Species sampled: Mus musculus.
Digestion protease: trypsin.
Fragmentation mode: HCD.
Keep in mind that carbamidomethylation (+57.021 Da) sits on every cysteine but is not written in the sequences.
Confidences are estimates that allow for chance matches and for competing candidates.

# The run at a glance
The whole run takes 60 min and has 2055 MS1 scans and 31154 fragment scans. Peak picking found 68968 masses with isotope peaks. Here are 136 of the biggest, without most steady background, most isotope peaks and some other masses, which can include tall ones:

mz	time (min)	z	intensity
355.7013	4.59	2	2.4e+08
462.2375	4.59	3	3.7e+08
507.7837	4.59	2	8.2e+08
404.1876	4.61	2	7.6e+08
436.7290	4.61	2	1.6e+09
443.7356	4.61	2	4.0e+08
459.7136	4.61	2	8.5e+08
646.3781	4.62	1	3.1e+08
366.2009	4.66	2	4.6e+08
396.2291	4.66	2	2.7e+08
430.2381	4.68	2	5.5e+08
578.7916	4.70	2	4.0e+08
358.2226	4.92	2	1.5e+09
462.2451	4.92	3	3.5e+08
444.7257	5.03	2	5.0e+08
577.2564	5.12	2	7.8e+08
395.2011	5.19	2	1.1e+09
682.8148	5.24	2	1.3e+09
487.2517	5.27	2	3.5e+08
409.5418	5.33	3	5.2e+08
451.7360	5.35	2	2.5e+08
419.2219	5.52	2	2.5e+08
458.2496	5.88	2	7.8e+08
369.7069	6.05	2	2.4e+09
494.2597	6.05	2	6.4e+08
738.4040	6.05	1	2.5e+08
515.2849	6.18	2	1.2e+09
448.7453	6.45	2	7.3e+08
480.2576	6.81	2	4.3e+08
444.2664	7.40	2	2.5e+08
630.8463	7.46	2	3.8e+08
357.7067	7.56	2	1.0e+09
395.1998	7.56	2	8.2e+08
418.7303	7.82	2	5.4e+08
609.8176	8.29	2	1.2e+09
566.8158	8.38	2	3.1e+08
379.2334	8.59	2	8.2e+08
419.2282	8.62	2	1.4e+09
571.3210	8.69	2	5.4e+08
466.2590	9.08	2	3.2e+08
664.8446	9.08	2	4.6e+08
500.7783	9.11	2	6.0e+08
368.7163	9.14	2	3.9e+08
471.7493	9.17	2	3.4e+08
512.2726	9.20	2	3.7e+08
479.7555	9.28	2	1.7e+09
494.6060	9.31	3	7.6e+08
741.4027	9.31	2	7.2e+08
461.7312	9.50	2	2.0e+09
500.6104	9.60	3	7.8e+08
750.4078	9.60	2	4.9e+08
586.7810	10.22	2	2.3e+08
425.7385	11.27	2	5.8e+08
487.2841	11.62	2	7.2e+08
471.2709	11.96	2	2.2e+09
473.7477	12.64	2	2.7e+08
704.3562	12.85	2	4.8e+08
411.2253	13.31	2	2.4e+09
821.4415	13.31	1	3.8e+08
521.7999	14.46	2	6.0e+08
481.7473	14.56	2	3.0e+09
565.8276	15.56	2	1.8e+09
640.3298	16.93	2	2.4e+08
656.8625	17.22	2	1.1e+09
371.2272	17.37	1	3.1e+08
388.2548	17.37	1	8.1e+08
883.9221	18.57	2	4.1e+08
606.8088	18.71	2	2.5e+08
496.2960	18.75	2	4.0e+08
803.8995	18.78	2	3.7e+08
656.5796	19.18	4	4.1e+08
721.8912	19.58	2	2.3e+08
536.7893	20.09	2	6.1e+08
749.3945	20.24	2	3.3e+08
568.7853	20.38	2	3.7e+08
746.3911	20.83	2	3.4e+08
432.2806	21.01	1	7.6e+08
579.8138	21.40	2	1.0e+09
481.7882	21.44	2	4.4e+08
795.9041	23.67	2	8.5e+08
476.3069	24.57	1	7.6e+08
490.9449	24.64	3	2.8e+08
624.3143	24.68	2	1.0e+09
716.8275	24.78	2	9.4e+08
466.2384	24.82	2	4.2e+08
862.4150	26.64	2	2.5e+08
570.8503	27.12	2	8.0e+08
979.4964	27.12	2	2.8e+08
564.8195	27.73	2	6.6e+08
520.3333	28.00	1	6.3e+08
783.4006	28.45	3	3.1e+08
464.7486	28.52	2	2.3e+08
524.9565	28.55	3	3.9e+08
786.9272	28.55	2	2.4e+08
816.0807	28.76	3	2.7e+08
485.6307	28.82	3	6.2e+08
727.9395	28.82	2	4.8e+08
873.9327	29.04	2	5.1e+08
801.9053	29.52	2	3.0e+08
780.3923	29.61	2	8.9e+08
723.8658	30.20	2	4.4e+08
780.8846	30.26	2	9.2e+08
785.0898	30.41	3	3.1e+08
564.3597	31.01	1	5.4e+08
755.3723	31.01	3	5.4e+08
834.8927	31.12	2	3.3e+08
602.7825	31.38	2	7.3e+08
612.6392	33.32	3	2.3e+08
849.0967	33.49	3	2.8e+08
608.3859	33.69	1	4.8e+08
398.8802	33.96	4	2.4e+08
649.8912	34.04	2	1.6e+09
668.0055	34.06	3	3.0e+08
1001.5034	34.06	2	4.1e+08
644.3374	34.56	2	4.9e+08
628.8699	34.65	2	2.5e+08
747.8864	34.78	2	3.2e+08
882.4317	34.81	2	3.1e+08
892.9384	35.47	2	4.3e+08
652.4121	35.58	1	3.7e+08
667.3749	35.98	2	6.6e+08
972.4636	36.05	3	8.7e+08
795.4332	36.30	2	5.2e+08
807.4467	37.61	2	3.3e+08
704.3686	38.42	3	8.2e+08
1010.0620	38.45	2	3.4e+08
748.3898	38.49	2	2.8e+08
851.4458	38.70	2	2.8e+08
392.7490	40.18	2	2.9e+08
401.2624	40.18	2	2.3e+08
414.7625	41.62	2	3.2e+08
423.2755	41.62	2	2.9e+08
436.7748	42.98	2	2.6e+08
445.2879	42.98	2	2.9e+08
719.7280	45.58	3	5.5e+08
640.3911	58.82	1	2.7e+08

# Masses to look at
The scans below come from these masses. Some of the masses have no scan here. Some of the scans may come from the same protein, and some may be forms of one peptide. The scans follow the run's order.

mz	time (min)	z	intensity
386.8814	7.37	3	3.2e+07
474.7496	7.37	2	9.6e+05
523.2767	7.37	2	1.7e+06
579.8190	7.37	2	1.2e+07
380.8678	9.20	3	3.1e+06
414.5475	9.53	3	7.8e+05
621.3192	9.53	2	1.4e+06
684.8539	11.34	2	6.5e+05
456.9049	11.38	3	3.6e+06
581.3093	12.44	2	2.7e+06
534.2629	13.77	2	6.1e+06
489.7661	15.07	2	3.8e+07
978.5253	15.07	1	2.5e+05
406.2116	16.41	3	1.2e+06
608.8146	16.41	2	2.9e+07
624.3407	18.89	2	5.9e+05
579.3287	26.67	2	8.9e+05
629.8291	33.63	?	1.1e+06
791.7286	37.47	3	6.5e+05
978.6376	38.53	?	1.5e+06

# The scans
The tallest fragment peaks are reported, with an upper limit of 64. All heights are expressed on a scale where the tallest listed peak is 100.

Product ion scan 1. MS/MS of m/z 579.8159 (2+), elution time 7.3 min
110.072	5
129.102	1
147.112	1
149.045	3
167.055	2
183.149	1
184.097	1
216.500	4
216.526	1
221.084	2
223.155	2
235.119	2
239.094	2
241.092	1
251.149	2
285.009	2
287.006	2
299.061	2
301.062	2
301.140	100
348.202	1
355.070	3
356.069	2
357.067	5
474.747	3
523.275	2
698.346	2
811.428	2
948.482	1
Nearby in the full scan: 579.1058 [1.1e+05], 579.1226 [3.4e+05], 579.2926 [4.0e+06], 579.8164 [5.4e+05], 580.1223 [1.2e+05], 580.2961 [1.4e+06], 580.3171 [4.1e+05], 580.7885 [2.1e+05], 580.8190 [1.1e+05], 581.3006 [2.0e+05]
First choice: LPHLGK(succ)HEK (prob. 90%)
Source protein: Creatine kinase B-type (Ckb, Q04447)
Fragment ions:
110.07 → immonium H
129.10 → y1-H2O
147.11 → y1
183.15 → a2
348.20 → b3
474.75 → y7 2+
523.28 → y8 2+
698.35 → y5
811.43 → y6
948.48 → y7

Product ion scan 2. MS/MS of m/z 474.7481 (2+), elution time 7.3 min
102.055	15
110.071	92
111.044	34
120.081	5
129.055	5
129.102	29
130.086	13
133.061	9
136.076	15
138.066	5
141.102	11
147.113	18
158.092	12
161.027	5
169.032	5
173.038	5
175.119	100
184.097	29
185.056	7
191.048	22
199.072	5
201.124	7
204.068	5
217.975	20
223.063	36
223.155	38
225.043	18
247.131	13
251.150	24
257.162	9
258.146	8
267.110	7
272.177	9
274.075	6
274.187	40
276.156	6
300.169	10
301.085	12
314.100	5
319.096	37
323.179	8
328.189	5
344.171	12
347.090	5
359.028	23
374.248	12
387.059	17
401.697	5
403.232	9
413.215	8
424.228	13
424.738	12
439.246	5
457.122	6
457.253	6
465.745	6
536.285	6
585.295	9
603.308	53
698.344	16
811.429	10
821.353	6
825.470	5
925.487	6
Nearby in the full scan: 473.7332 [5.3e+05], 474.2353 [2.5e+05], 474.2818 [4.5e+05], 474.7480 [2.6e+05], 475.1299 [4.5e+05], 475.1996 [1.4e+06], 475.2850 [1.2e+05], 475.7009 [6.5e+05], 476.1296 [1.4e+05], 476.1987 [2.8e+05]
Against scan 1, this peptide measures about 210.14 Da lighter. The two peak together, so the shorter may have broken off the longer in the ion source. The peaks in common include scan 1's y1, y5 and y6.
First choice: HLGK(succ)HEK (prob. 75%); else anything else (prob. 25%)
Source protein: Creatine kinase B-type (Ckb, Q04447), if the peptide is right
Fragment ions:
102.06 → immonium E
110.07 → immonium H
129.10 → y1-H2O
130.09 → y1-NH3
147.11 → y1
223.16 → a2
251.15 → b2
258.15 → y2-H2O
276.16 → y2
401.70 → b6 2+
413.22 → y3
465.75 → precursor-H2O 2+
536.29 → b4
698.34 → y5
811.43 → y6

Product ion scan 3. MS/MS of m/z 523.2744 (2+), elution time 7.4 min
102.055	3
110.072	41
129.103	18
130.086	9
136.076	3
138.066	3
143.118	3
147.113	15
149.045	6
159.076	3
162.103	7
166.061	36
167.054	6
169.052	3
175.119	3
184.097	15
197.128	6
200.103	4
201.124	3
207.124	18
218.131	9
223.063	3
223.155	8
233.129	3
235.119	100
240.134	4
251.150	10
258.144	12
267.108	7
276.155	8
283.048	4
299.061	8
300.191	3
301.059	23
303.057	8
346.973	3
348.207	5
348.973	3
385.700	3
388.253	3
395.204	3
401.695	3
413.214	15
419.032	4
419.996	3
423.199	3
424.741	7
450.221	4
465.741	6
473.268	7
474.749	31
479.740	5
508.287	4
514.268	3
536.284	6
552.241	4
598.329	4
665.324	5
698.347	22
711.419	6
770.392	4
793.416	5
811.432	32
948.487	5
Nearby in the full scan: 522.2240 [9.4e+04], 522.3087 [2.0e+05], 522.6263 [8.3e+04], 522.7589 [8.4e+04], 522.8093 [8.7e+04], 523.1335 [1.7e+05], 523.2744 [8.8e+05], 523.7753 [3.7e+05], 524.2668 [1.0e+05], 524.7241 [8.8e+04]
Compared with scan 1, the neutral mass is about 113.08 Da lighter. The two peak together, so the shorter may have broken off the longer in the ion source. Shared peaks include scan 1's y1, y5, y6, y7 and y7 2+. Moved by the same mass: scan 1's b3 to 235.12 (b2 here).
First choice: PHLGK(succ)HEK (prob. 90%)
Source protein: Creatine kinase B-type (Ckb, Q04447)
Fragment ions:
102.06 → immonium E
110.07 → immonium H
129.10 → y1-H2O
130.09 → y1-NH3
147.11 → y1
207.12 → a2
223.16 → internal HL-CO
235.12 → b2
251.15 → internal HL
258.14 → y2-H2O
267.11 → internal HE
276.16 → y2
348.21 → b3
385.70 → b6 2+
395.20 → y3-H2O
413.21 → y3
423.20 → internal GK(succ)H
450.22 → b7 2+
465.74 → y7-H2O 2+
474.75 → y7 2+
514.27 → precursor-H2O 2+
536.28 → internal HLGK(succ)
552.24 → internal GK(succ)HE
698.35 → y5
770.39 → b6
793.42 → y6-H2O
811.43 → y6
948.49 → y7

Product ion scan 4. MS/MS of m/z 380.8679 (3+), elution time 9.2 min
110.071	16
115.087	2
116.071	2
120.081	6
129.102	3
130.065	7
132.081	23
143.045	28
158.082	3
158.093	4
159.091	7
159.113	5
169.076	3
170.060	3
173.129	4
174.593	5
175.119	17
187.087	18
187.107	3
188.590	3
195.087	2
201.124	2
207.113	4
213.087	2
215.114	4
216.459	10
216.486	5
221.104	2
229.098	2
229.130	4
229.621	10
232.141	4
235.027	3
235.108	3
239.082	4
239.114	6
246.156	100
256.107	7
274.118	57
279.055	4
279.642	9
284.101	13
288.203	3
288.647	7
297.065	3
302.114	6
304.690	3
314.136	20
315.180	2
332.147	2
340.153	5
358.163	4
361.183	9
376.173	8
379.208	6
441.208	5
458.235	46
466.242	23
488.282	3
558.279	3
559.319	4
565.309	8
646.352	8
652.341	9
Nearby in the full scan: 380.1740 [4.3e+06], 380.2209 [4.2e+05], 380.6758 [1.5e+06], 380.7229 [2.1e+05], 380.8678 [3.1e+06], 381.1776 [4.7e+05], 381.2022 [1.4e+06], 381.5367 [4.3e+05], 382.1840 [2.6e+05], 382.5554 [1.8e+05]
First choice: HTHLSVSFGR (prob. 99%)
Source protein: Immunoglobulin superfamily member 8 (Igsf8, Q8R366)
Fragment ions:
110.07 → immonium H
120.08 → immonium F
158.09 → y1-NH3
175.12 → y1
188.59 → b3 2+
215.11 → y2-NH3
221.10 → b2-H2O
232.14 → y2
239.11 → b2
279.64 → b5-H2O 2+
288.65 → b5 2+
358.16 → b3-H2O
376.17 → b3
379.21 → y3
466.24 → y4
558.28 → b5-H2O
565.31 → y5
652.34 → y6

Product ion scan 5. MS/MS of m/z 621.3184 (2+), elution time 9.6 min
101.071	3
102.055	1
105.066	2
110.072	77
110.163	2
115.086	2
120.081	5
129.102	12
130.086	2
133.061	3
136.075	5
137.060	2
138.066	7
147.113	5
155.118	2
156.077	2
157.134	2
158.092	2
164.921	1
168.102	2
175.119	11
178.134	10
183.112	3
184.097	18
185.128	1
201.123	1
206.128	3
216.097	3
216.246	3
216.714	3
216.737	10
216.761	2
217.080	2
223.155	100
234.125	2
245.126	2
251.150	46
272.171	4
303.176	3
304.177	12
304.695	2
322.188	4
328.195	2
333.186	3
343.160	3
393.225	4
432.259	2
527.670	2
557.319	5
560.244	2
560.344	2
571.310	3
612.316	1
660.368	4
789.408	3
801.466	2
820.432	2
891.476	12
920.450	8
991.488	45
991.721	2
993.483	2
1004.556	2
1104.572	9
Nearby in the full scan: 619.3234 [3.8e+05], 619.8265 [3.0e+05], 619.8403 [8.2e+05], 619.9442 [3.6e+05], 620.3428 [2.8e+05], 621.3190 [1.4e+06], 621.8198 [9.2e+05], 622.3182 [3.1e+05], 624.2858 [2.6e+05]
First choice: HIAMEK(succ)VASR (prob. 99%)
Source protein: Immunoglobulin superfamily member 8 (Igsf8, Q8R366)
Fragment ions:
102.06 → immonium E
110.07 → immonium H
157.13 → internal IA-CO
158.09 → y1-NH3
175.12 → y1
185.13 → internal IA
223.16 → a2
245.13 → y2-NH3
251.15 → b2
304.18 → b3-H2O
322.19 → b3
333.19 → y3
432.26 → y4
612.32 → precursor-H2O 2+
660.37 → y5
789.41 → y6
920.45 → y7
991.49 → y8
1104.57 → y9

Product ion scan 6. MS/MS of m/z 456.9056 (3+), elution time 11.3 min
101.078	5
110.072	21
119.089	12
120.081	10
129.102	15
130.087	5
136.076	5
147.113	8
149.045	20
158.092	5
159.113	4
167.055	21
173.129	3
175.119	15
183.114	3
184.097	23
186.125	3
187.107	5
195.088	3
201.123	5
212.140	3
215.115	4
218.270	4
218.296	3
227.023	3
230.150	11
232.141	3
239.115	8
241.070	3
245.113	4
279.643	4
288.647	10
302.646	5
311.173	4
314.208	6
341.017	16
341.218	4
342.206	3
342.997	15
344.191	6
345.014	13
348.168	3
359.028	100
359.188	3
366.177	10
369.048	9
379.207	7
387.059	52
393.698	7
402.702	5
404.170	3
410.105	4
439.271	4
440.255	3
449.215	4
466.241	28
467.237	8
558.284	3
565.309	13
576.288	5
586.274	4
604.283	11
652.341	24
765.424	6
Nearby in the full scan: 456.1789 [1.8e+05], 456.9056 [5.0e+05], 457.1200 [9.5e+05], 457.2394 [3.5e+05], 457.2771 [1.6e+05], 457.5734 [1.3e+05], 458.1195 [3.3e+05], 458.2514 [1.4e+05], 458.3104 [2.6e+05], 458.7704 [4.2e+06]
Compared with scan 4, the neutral mass is about 228.11 Da heavier. Recurring here: scan 4's y1, y2, y3, y4, y5 and y6. Moved by the same mass, divided by the ion's charge: scan 4's b3 to 604.28 (b4 here), b3 2+ to 302.65 (b4 2+ here), b5 2+ to 402.70 (b6 2+ here).
First choice: K(succ)HTHLSVSFGR (prob. 99%)
Source protein: Immunoglobulin superfamily member 8 (Igsf8, Q8R366)
Fragment ions:
110.07 → immonium H
120.08 → immonium F
158.09 → y1-NH3
175.12 → y1
201.12 → a1
215.12 → y2-NH3
232.14 → y2
302.65 → b4 2+
348.17 → b2-H2O
359.19 → b5 2+
366.18 → b2
379.21 → y3
393.70 → b6-H2O 2+
402.70 → b6 2+
449.22 → b3-H2O
466.24 → y4
565.31 → y5
576.29 → a4
586.27 → b4-H2O
604.28 → b4
652.34 → y6
765.42 → y7

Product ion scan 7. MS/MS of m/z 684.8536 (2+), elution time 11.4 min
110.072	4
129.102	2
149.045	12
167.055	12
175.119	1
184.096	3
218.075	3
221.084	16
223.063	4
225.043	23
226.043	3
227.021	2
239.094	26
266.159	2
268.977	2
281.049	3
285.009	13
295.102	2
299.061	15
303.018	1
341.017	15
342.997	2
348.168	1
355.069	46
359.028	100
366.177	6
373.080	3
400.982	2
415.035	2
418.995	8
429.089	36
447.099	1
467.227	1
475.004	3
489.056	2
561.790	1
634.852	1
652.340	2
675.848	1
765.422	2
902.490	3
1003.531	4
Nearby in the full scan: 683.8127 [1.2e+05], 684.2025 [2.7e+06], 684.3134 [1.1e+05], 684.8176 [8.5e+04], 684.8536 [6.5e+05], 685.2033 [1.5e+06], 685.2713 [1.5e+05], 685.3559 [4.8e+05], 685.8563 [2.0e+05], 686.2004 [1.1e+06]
The same neutral mass as scan 6, at another charge and at about the same time. Shared peaks include scan 6's b2, y1, y6 and y7.
First choice: K(succ)HTHLSVSFGR (prob. 90%)
Source protein: Immunoglobulin superfamily member 8 (Igsf8, Q8R366)
Fragment ions:
110.07 → immonium H
175.12 → y1
348.17 → b2-H2O
366.18 → b2
467.23 → b3
561.79 → y10-H2O 2+
652.34 → y6
675.85 → precursor-H2O 2+
765.42 → y7
902.49 → y8
1003.53 → y9

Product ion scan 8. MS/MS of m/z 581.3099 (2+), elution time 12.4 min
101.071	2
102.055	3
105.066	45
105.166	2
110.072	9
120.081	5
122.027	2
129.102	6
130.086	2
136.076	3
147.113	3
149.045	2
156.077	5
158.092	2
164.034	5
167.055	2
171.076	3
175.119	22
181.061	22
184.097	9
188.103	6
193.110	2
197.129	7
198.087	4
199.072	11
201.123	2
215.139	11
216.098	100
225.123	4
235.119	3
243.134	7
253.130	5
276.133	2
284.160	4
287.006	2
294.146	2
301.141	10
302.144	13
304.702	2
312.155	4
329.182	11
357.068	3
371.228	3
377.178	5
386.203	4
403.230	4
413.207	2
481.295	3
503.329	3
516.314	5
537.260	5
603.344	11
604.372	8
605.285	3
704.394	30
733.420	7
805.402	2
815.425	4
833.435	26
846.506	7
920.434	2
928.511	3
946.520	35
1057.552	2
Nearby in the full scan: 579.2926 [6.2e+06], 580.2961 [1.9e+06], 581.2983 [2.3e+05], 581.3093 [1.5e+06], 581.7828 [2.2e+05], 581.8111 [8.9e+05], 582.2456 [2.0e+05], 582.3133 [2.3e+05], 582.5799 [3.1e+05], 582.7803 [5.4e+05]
First choice: SQLETSLK(succ)R (prob. 99%)
Source protein: Aflatoxin B1 aldehyde reductase member 2 (Akr7a2, Q8CG76)
Fragment ions:
101.07 → immonium Q
102.06 → immonium E
158.09 → y1-NH3
175.12 → y1
188.10 → a2
198.09 → b2-H2O
199.07 → b2-NH3
201.12 → internal SL
215.14 → internal LE-CO
216.10 → b2
225.12 → internal LE-H2O
243.13 → internal LE
312.16 → b3-NH3
329.18 → b3
386.20 → y2-NH3
403.23 → y2
516.31 → y3
603.34 → y4
704.39 → y5
815.43 → y6-H2O
833.44 → y6
928.51 → y7-H2O
946.52 → y7
1057.55 → y8-NH3

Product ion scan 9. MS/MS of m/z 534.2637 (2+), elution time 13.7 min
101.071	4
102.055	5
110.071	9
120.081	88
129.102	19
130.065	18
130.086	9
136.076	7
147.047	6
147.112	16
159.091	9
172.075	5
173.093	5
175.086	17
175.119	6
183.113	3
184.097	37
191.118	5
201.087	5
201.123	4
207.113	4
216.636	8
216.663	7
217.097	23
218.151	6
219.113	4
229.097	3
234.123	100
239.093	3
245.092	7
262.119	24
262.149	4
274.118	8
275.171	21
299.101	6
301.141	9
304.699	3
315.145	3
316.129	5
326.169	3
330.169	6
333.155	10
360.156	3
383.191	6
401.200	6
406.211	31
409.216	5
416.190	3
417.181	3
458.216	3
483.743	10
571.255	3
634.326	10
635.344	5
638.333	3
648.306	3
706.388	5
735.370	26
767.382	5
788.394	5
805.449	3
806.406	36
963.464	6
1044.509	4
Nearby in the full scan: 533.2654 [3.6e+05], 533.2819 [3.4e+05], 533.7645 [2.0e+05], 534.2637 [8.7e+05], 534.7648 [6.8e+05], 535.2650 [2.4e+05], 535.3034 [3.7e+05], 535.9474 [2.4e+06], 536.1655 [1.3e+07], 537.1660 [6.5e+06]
First choice: NFATK(succ)MGAK (prob. 99%)
Source protein: ATP-dependent 6-phosphofructokinase, muscle type (Pfkm, P47857)
Fragment ions:
120.08 → immonium F
129.10 → y1-H2O
130.09 → y1-NH3
147.11 → y1
173.09 → internal AT
191.12 → internal FA-CO
201.12 → y2-NH3
218.15 → y2
219.11 → internal FA
234.12 → a2
245.09 → b2-NH3
262.12 → b2
275.17 → y3
315.15 → b3-H2O
316.13 → b3-NH3
333.16 → b3
360.16 → internal K(succ)M
383.19 → internal ATK(succ)-H2O
401.20 → internal ATK(succ)
406.21 → y4
416.19 → b4-H2O
417.18 → b4-NH3
634.33 → y5
735.37 → y6
788.39 → y7-H2O
806.41 → y7

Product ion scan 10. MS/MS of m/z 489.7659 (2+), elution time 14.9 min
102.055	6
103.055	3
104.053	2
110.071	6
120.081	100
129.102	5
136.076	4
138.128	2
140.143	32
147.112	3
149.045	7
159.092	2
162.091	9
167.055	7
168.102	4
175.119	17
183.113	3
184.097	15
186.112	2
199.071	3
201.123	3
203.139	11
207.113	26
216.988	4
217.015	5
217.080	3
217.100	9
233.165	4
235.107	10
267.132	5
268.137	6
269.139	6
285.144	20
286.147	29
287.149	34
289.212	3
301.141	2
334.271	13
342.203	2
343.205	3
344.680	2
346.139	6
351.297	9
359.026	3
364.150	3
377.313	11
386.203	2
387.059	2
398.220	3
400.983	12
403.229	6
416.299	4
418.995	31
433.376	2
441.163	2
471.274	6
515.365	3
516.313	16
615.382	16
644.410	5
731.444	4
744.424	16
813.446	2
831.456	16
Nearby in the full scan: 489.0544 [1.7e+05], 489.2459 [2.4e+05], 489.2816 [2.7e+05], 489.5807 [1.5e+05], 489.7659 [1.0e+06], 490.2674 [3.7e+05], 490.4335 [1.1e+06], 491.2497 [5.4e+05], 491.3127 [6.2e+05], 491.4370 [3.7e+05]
First choice: FSEVLK(succ)R (prob. 99%)
Source protein: Creatine kinase B-type (Ckb, Q04447)
Fragment ions:
102.06 → immonium E
120.08 → immonium F
175.12 → y1
199.07 → internal SE-H2O
207.11 → a2
217.08 → internal SE
217.10 → b2-H2O
235.11 → b2
342.20 → internal LK(succ)
346.14 → b3-H2O
364.15 → b3
386.20 → y2-NH3
403.23 → y2
516.31 → y3
615.38 → y4
744.42 → y5
813.45 → y6-H2O
831.46 → y6

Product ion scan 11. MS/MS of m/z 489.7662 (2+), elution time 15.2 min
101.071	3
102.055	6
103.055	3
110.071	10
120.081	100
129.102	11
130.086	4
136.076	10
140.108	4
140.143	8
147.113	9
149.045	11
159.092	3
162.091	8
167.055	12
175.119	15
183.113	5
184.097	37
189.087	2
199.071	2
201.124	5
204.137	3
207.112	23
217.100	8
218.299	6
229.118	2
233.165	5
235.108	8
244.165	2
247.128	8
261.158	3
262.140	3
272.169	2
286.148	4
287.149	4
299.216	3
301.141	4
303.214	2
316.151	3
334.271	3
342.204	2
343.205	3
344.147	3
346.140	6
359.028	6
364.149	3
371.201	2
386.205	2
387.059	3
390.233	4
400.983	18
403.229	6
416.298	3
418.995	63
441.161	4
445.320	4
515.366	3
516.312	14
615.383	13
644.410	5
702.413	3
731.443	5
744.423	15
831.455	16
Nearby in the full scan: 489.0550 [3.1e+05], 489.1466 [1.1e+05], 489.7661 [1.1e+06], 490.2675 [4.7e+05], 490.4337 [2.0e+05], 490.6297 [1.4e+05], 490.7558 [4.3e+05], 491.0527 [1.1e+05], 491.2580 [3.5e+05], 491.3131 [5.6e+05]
Same precursor as scan 10 and at about the same time. The peaks in common include that scan's b2, b3, y1, y2, y3, y4, y5 and y6.
First choice: FSEVLK(succ)R (prob. 99%)
Source protein: Creatine kinase B-type (Ckb, Q04447)
Fragment ions:
102.06 → immonium E
120.08 → immonium F
175.12 → y1
201.12 → internal EV-CO
207.11 → a2
217.10 → b2-H2O
229.12 → internal EV
235.11 → b2
316.15 → internal SEV
342.20 → internal LK(succ)
346.14 → b3-H2O
364.15 → b3
386.21 → y2-NH3
403.23 → y2
516.31 → y3
615.38 → y4
744.42 → y5
831.46 → y6

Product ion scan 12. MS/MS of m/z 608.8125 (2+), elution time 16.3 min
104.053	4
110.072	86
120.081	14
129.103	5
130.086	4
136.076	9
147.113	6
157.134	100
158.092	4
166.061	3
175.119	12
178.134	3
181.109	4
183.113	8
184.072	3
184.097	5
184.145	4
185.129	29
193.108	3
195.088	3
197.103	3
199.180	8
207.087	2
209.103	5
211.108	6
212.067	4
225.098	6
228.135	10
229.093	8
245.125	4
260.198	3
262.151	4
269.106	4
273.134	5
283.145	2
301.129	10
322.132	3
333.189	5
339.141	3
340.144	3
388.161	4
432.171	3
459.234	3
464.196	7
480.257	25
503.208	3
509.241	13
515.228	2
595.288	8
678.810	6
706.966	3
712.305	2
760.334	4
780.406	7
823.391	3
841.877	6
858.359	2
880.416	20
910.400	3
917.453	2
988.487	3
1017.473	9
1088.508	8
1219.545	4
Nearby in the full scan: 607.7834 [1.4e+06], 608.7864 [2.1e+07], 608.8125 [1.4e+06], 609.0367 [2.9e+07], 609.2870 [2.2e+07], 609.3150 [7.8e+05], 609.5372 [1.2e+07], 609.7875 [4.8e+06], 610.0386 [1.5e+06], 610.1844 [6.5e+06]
First choice: HEK(succ)FSEVLK (prob. 90%)
Source protein: Creatine kinase B-type (Ckb, Q04447)
Fragment ions:
110.07 → immonium H
120.08 → immonium F
129.10 → y1-H2O
130.09 → y1-NH3
147.11 → y1
260.20 → y2
712.31 → b5-NH3
858.36 → b6

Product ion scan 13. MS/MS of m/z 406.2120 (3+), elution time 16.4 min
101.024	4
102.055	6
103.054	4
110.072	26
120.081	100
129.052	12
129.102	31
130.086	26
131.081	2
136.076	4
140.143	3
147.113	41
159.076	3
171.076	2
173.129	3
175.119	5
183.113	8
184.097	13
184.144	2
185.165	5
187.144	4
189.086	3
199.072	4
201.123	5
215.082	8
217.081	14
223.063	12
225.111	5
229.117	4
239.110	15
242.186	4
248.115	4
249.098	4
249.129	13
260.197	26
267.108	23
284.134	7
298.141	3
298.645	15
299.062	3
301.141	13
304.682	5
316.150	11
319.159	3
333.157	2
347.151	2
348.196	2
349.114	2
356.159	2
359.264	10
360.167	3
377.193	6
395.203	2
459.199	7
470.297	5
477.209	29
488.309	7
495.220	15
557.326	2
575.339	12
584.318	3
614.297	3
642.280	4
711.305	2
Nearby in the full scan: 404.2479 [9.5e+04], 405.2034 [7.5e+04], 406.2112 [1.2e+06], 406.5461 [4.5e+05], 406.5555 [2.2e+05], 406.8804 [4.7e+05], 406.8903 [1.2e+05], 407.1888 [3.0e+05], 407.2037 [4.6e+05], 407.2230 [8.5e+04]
First choice: HEK(succ)FSEVLK (prob. 99%)
Source protein: Creatine kinase B-type (Ckb, Q04447)
Fragment ions:
102.06 → immonium E
110.07 → immonium H
120.08 → immonium F
129.10 → y1-H2O
130.09 → y1-NH3
147.11 → y1
189.09 → internal SE-CO
199.07 → internal SE-H2O
201.12 → internal EV-CO
217.08 → internal SE
229.12 → internal EV
242.19 → y2-H2O
248.12 → b3 2+
249.10 → b2-H2O
260.20 → y2
267.11 → b2
298.14 → internal SEV-H2O
316.15 → internal SEV
356.16 → b5-H2O 2+
359.26 → y3
470.30 → y4-H2O
477.21 → b3-H2O
488.31 → y4
495.22 → b3
557.33 → y5-H2O
575.34 → y5
711.31 → b5-H2O

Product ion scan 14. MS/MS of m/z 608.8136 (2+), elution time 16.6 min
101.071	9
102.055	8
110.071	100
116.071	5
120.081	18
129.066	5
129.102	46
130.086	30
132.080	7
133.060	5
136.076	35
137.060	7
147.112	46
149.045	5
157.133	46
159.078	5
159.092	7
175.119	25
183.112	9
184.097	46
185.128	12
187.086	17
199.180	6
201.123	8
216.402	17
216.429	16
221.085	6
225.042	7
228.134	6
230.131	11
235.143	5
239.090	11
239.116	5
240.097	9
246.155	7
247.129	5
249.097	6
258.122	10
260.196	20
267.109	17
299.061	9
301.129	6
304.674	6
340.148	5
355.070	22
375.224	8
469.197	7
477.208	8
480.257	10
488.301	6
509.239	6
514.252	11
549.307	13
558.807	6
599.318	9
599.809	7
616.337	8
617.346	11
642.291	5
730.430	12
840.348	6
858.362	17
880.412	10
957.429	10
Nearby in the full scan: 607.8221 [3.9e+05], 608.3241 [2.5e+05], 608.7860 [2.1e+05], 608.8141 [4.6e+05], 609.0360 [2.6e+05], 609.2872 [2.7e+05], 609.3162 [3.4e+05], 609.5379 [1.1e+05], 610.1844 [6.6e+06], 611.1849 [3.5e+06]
Same neutral mass as scan 13, in a different charge state and at about the same time. The peaks in common include scan 13's b2, y1 and y2.
First choice: HEK(succ)FSEVLK (prob. 99%)
Source protein: Creatine kinase B-type (Ckb, Q04447)
Fragment ions:
102.06 → immonium E
110.07 → immonium H
120.08 → immonium F
129.10 → y1-H2O
130.09 → y1-NH3
147.11 → y1
239.12 → a2
249.10 → b2-H2O
260.20 → y2
267.11 → b2
477.21 → b3-H2O
599.81 → precursor-H2O 2+
642.29 → b4
840.35 → b6-H2O
858.36 → b6
957.43 → b7

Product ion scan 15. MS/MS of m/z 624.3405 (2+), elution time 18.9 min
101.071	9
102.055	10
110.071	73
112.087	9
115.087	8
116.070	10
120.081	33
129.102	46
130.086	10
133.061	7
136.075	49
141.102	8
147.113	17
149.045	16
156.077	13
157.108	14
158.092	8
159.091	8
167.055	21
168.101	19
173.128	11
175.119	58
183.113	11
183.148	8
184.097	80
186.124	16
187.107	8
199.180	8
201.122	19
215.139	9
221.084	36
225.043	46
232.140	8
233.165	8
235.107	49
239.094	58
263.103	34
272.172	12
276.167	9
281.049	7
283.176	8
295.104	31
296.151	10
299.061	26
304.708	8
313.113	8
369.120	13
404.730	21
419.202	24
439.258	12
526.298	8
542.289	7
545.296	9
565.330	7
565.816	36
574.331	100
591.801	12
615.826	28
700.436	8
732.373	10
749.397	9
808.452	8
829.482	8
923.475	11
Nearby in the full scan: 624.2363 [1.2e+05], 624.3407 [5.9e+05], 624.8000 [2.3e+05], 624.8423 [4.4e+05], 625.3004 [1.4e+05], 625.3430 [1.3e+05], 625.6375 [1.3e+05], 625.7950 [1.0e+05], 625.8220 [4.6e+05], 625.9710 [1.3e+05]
First choice: RFDEAIK(succ)LR (prob. 90%)
Source protein: ATP-dependent 6-phosphofructokinase, muscle type (Pfkm, P47857)
Fragment ions:
102.06 → immonium E
112.09 → immonium R-NH3
120.08 → immonium F
157.11 → y1-H2O
158.09 → y1-NH3
175.12 → y1
419.20 → b3
615.83 → precursor-NH3 2+
700.44 → y5
732.37 → b6
829.48 → y6

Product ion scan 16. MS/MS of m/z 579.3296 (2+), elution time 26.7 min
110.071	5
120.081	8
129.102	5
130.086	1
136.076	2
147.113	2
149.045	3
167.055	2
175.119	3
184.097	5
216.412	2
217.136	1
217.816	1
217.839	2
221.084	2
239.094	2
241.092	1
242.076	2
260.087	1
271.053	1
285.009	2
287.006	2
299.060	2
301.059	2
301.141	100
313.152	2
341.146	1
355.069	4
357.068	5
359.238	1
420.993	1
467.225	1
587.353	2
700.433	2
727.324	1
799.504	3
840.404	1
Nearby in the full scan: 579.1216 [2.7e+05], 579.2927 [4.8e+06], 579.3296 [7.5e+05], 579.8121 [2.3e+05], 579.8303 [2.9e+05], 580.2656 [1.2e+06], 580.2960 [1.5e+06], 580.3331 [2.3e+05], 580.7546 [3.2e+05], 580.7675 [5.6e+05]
First choice: GDSVVLK(succ)IAR (prob. 90%)
Source protein: Immunoglobulin superfamily member 8 (Igsf8, Q8R366)
Fragment ions:
175.12 → y1
242.08 → b3-H2O
260.09 → b3
341.15 → b4-H2O
359.24 → y3
587.35 → y4
700.43 → y5
799.50 → y6

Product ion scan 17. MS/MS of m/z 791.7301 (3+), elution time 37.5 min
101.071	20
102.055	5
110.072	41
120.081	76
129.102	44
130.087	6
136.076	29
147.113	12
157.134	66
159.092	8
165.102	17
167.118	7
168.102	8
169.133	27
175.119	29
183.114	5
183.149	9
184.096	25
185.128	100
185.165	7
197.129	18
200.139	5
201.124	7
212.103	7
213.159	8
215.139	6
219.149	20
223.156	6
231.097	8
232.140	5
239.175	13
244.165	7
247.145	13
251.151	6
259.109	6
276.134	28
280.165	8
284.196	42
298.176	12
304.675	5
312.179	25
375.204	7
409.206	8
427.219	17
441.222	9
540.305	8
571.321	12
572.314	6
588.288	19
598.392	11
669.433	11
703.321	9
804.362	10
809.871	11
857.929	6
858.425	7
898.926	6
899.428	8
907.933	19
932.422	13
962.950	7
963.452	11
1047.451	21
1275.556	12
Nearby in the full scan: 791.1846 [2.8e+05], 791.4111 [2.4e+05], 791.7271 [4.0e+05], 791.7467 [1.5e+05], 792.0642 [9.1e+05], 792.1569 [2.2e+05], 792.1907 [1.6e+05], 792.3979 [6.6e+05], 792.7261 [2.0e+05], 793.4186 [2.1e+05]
First choice: ALVFQPVTELK(succ)DQTDFEHR (prob. 99%)
Source protein: ATP-dependent 6-phosphofructokinase, muscle type (Pfkm, P47857)
Fragment ions:
101.07 → immonium Q
102.06 → immonium E
110.07 → immonium H
120.08 → immonium F
157.13 → a2
167.12 → b2-H2O
169.13 → internal PV-CO
175.12 → y1
183.11 → internal VT-H2O
185.13 → b2
185.17 → internal LV-CO
197.13 → internal PV
201.12 → internal VT
213.16 → internal LV
219.15 → internal VF-CO
231.10 → internal TE
247.15 → internal VF
276.13 → internal FQ
280.17 → internal PVT-H2O
284.20 → b3
298.18 → internal PVT
312.18 → y2
375.20 → internal VFQ
427.22 → internal PVTE
441.22 → y3
540.31 → internal PVTEL
588.29 → y4
703.32 → y5
804.36 → y6
809.87 → y12 2+
898.93 → y14-H2O 2+
899.43 → y14-NH3 2+
907.93 → y14 2+
932.42 → y7
962.95 → y15-H2O 2+
963.45 → y15-NH3 2+
1047.45 → y8
1275.56 → y9

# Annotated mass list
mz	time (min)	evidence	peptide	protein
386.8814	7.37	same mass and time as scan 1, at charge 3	LPHLGK(succ)HEK	Ckb
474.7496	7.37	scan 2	HLGK(succ)HEK (uncertain)	Ckb, if the peptide is right
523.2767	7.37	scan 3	PHLGK(succ)HEK	Ckb
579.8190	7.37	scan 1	LPHLGK(succ)HEK	Ckb
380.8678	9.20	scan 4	HTHLSVSFGR	Igsf8
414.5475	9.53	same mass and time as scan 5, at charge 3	HIAMEK(succ)VASR	Igsf8
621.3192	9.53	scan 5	HIAMEK(succ)VASR	Igsf8
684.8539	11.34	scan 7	K(succ)HTHLSVSFGR	Igsf8
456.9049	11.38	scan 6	K(succ)HTHLSVSFGR	Igsf8
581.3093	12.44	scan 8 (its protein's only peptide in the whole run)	SQLETSLK(succ)R	Akr7a2 (rests on one peptide)
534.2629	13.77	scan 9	NFATK(succ)MGAK	Pfkm
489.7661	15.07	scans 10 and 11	FSEVLK(succ)R	Ckb
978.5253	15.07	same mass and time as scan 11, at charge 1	FSEVLK(succ)R	Ckb
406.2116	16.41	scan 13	HEK(succ)FSEVLK	Ckb
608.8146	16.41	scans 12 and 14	HEK(succ)FSEVLK	Ckb
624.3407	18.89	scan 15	RFDEAIK(succ)LR	Pfkm
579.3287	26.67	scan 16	GDSVVLK(succ)IAR	Igsf8
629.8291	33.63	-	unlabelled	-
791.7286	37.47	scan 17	ALVFQPVTELK(succ)DQTDFEHR	Pfkm
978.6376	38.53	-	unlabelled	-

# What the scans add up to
- Scans 1, 3, 10, 11, 12, 13 and 14: 4 peptides of Creatine kinase B-type (Ckb, Q04447). These scans cover residues 299-314 of its 381 residues. Scan 2 may belong here too.
- Scans 4, 5, 6, 7 and 16: 4 peptides of Immunoglobulin superfamily member 8 (Igsf8, Q8R366). These scans cover residues 105-114, 192-202 and 376-385 of its 611 residues.
- Scans 9, 15 and 17: 3 peptides of ATP-dependent 6-phosphofructokinase, muscle type (Pfkm, P47857). These scans cover residues 366-374, 674-682 and 717-735 of its 780 residues.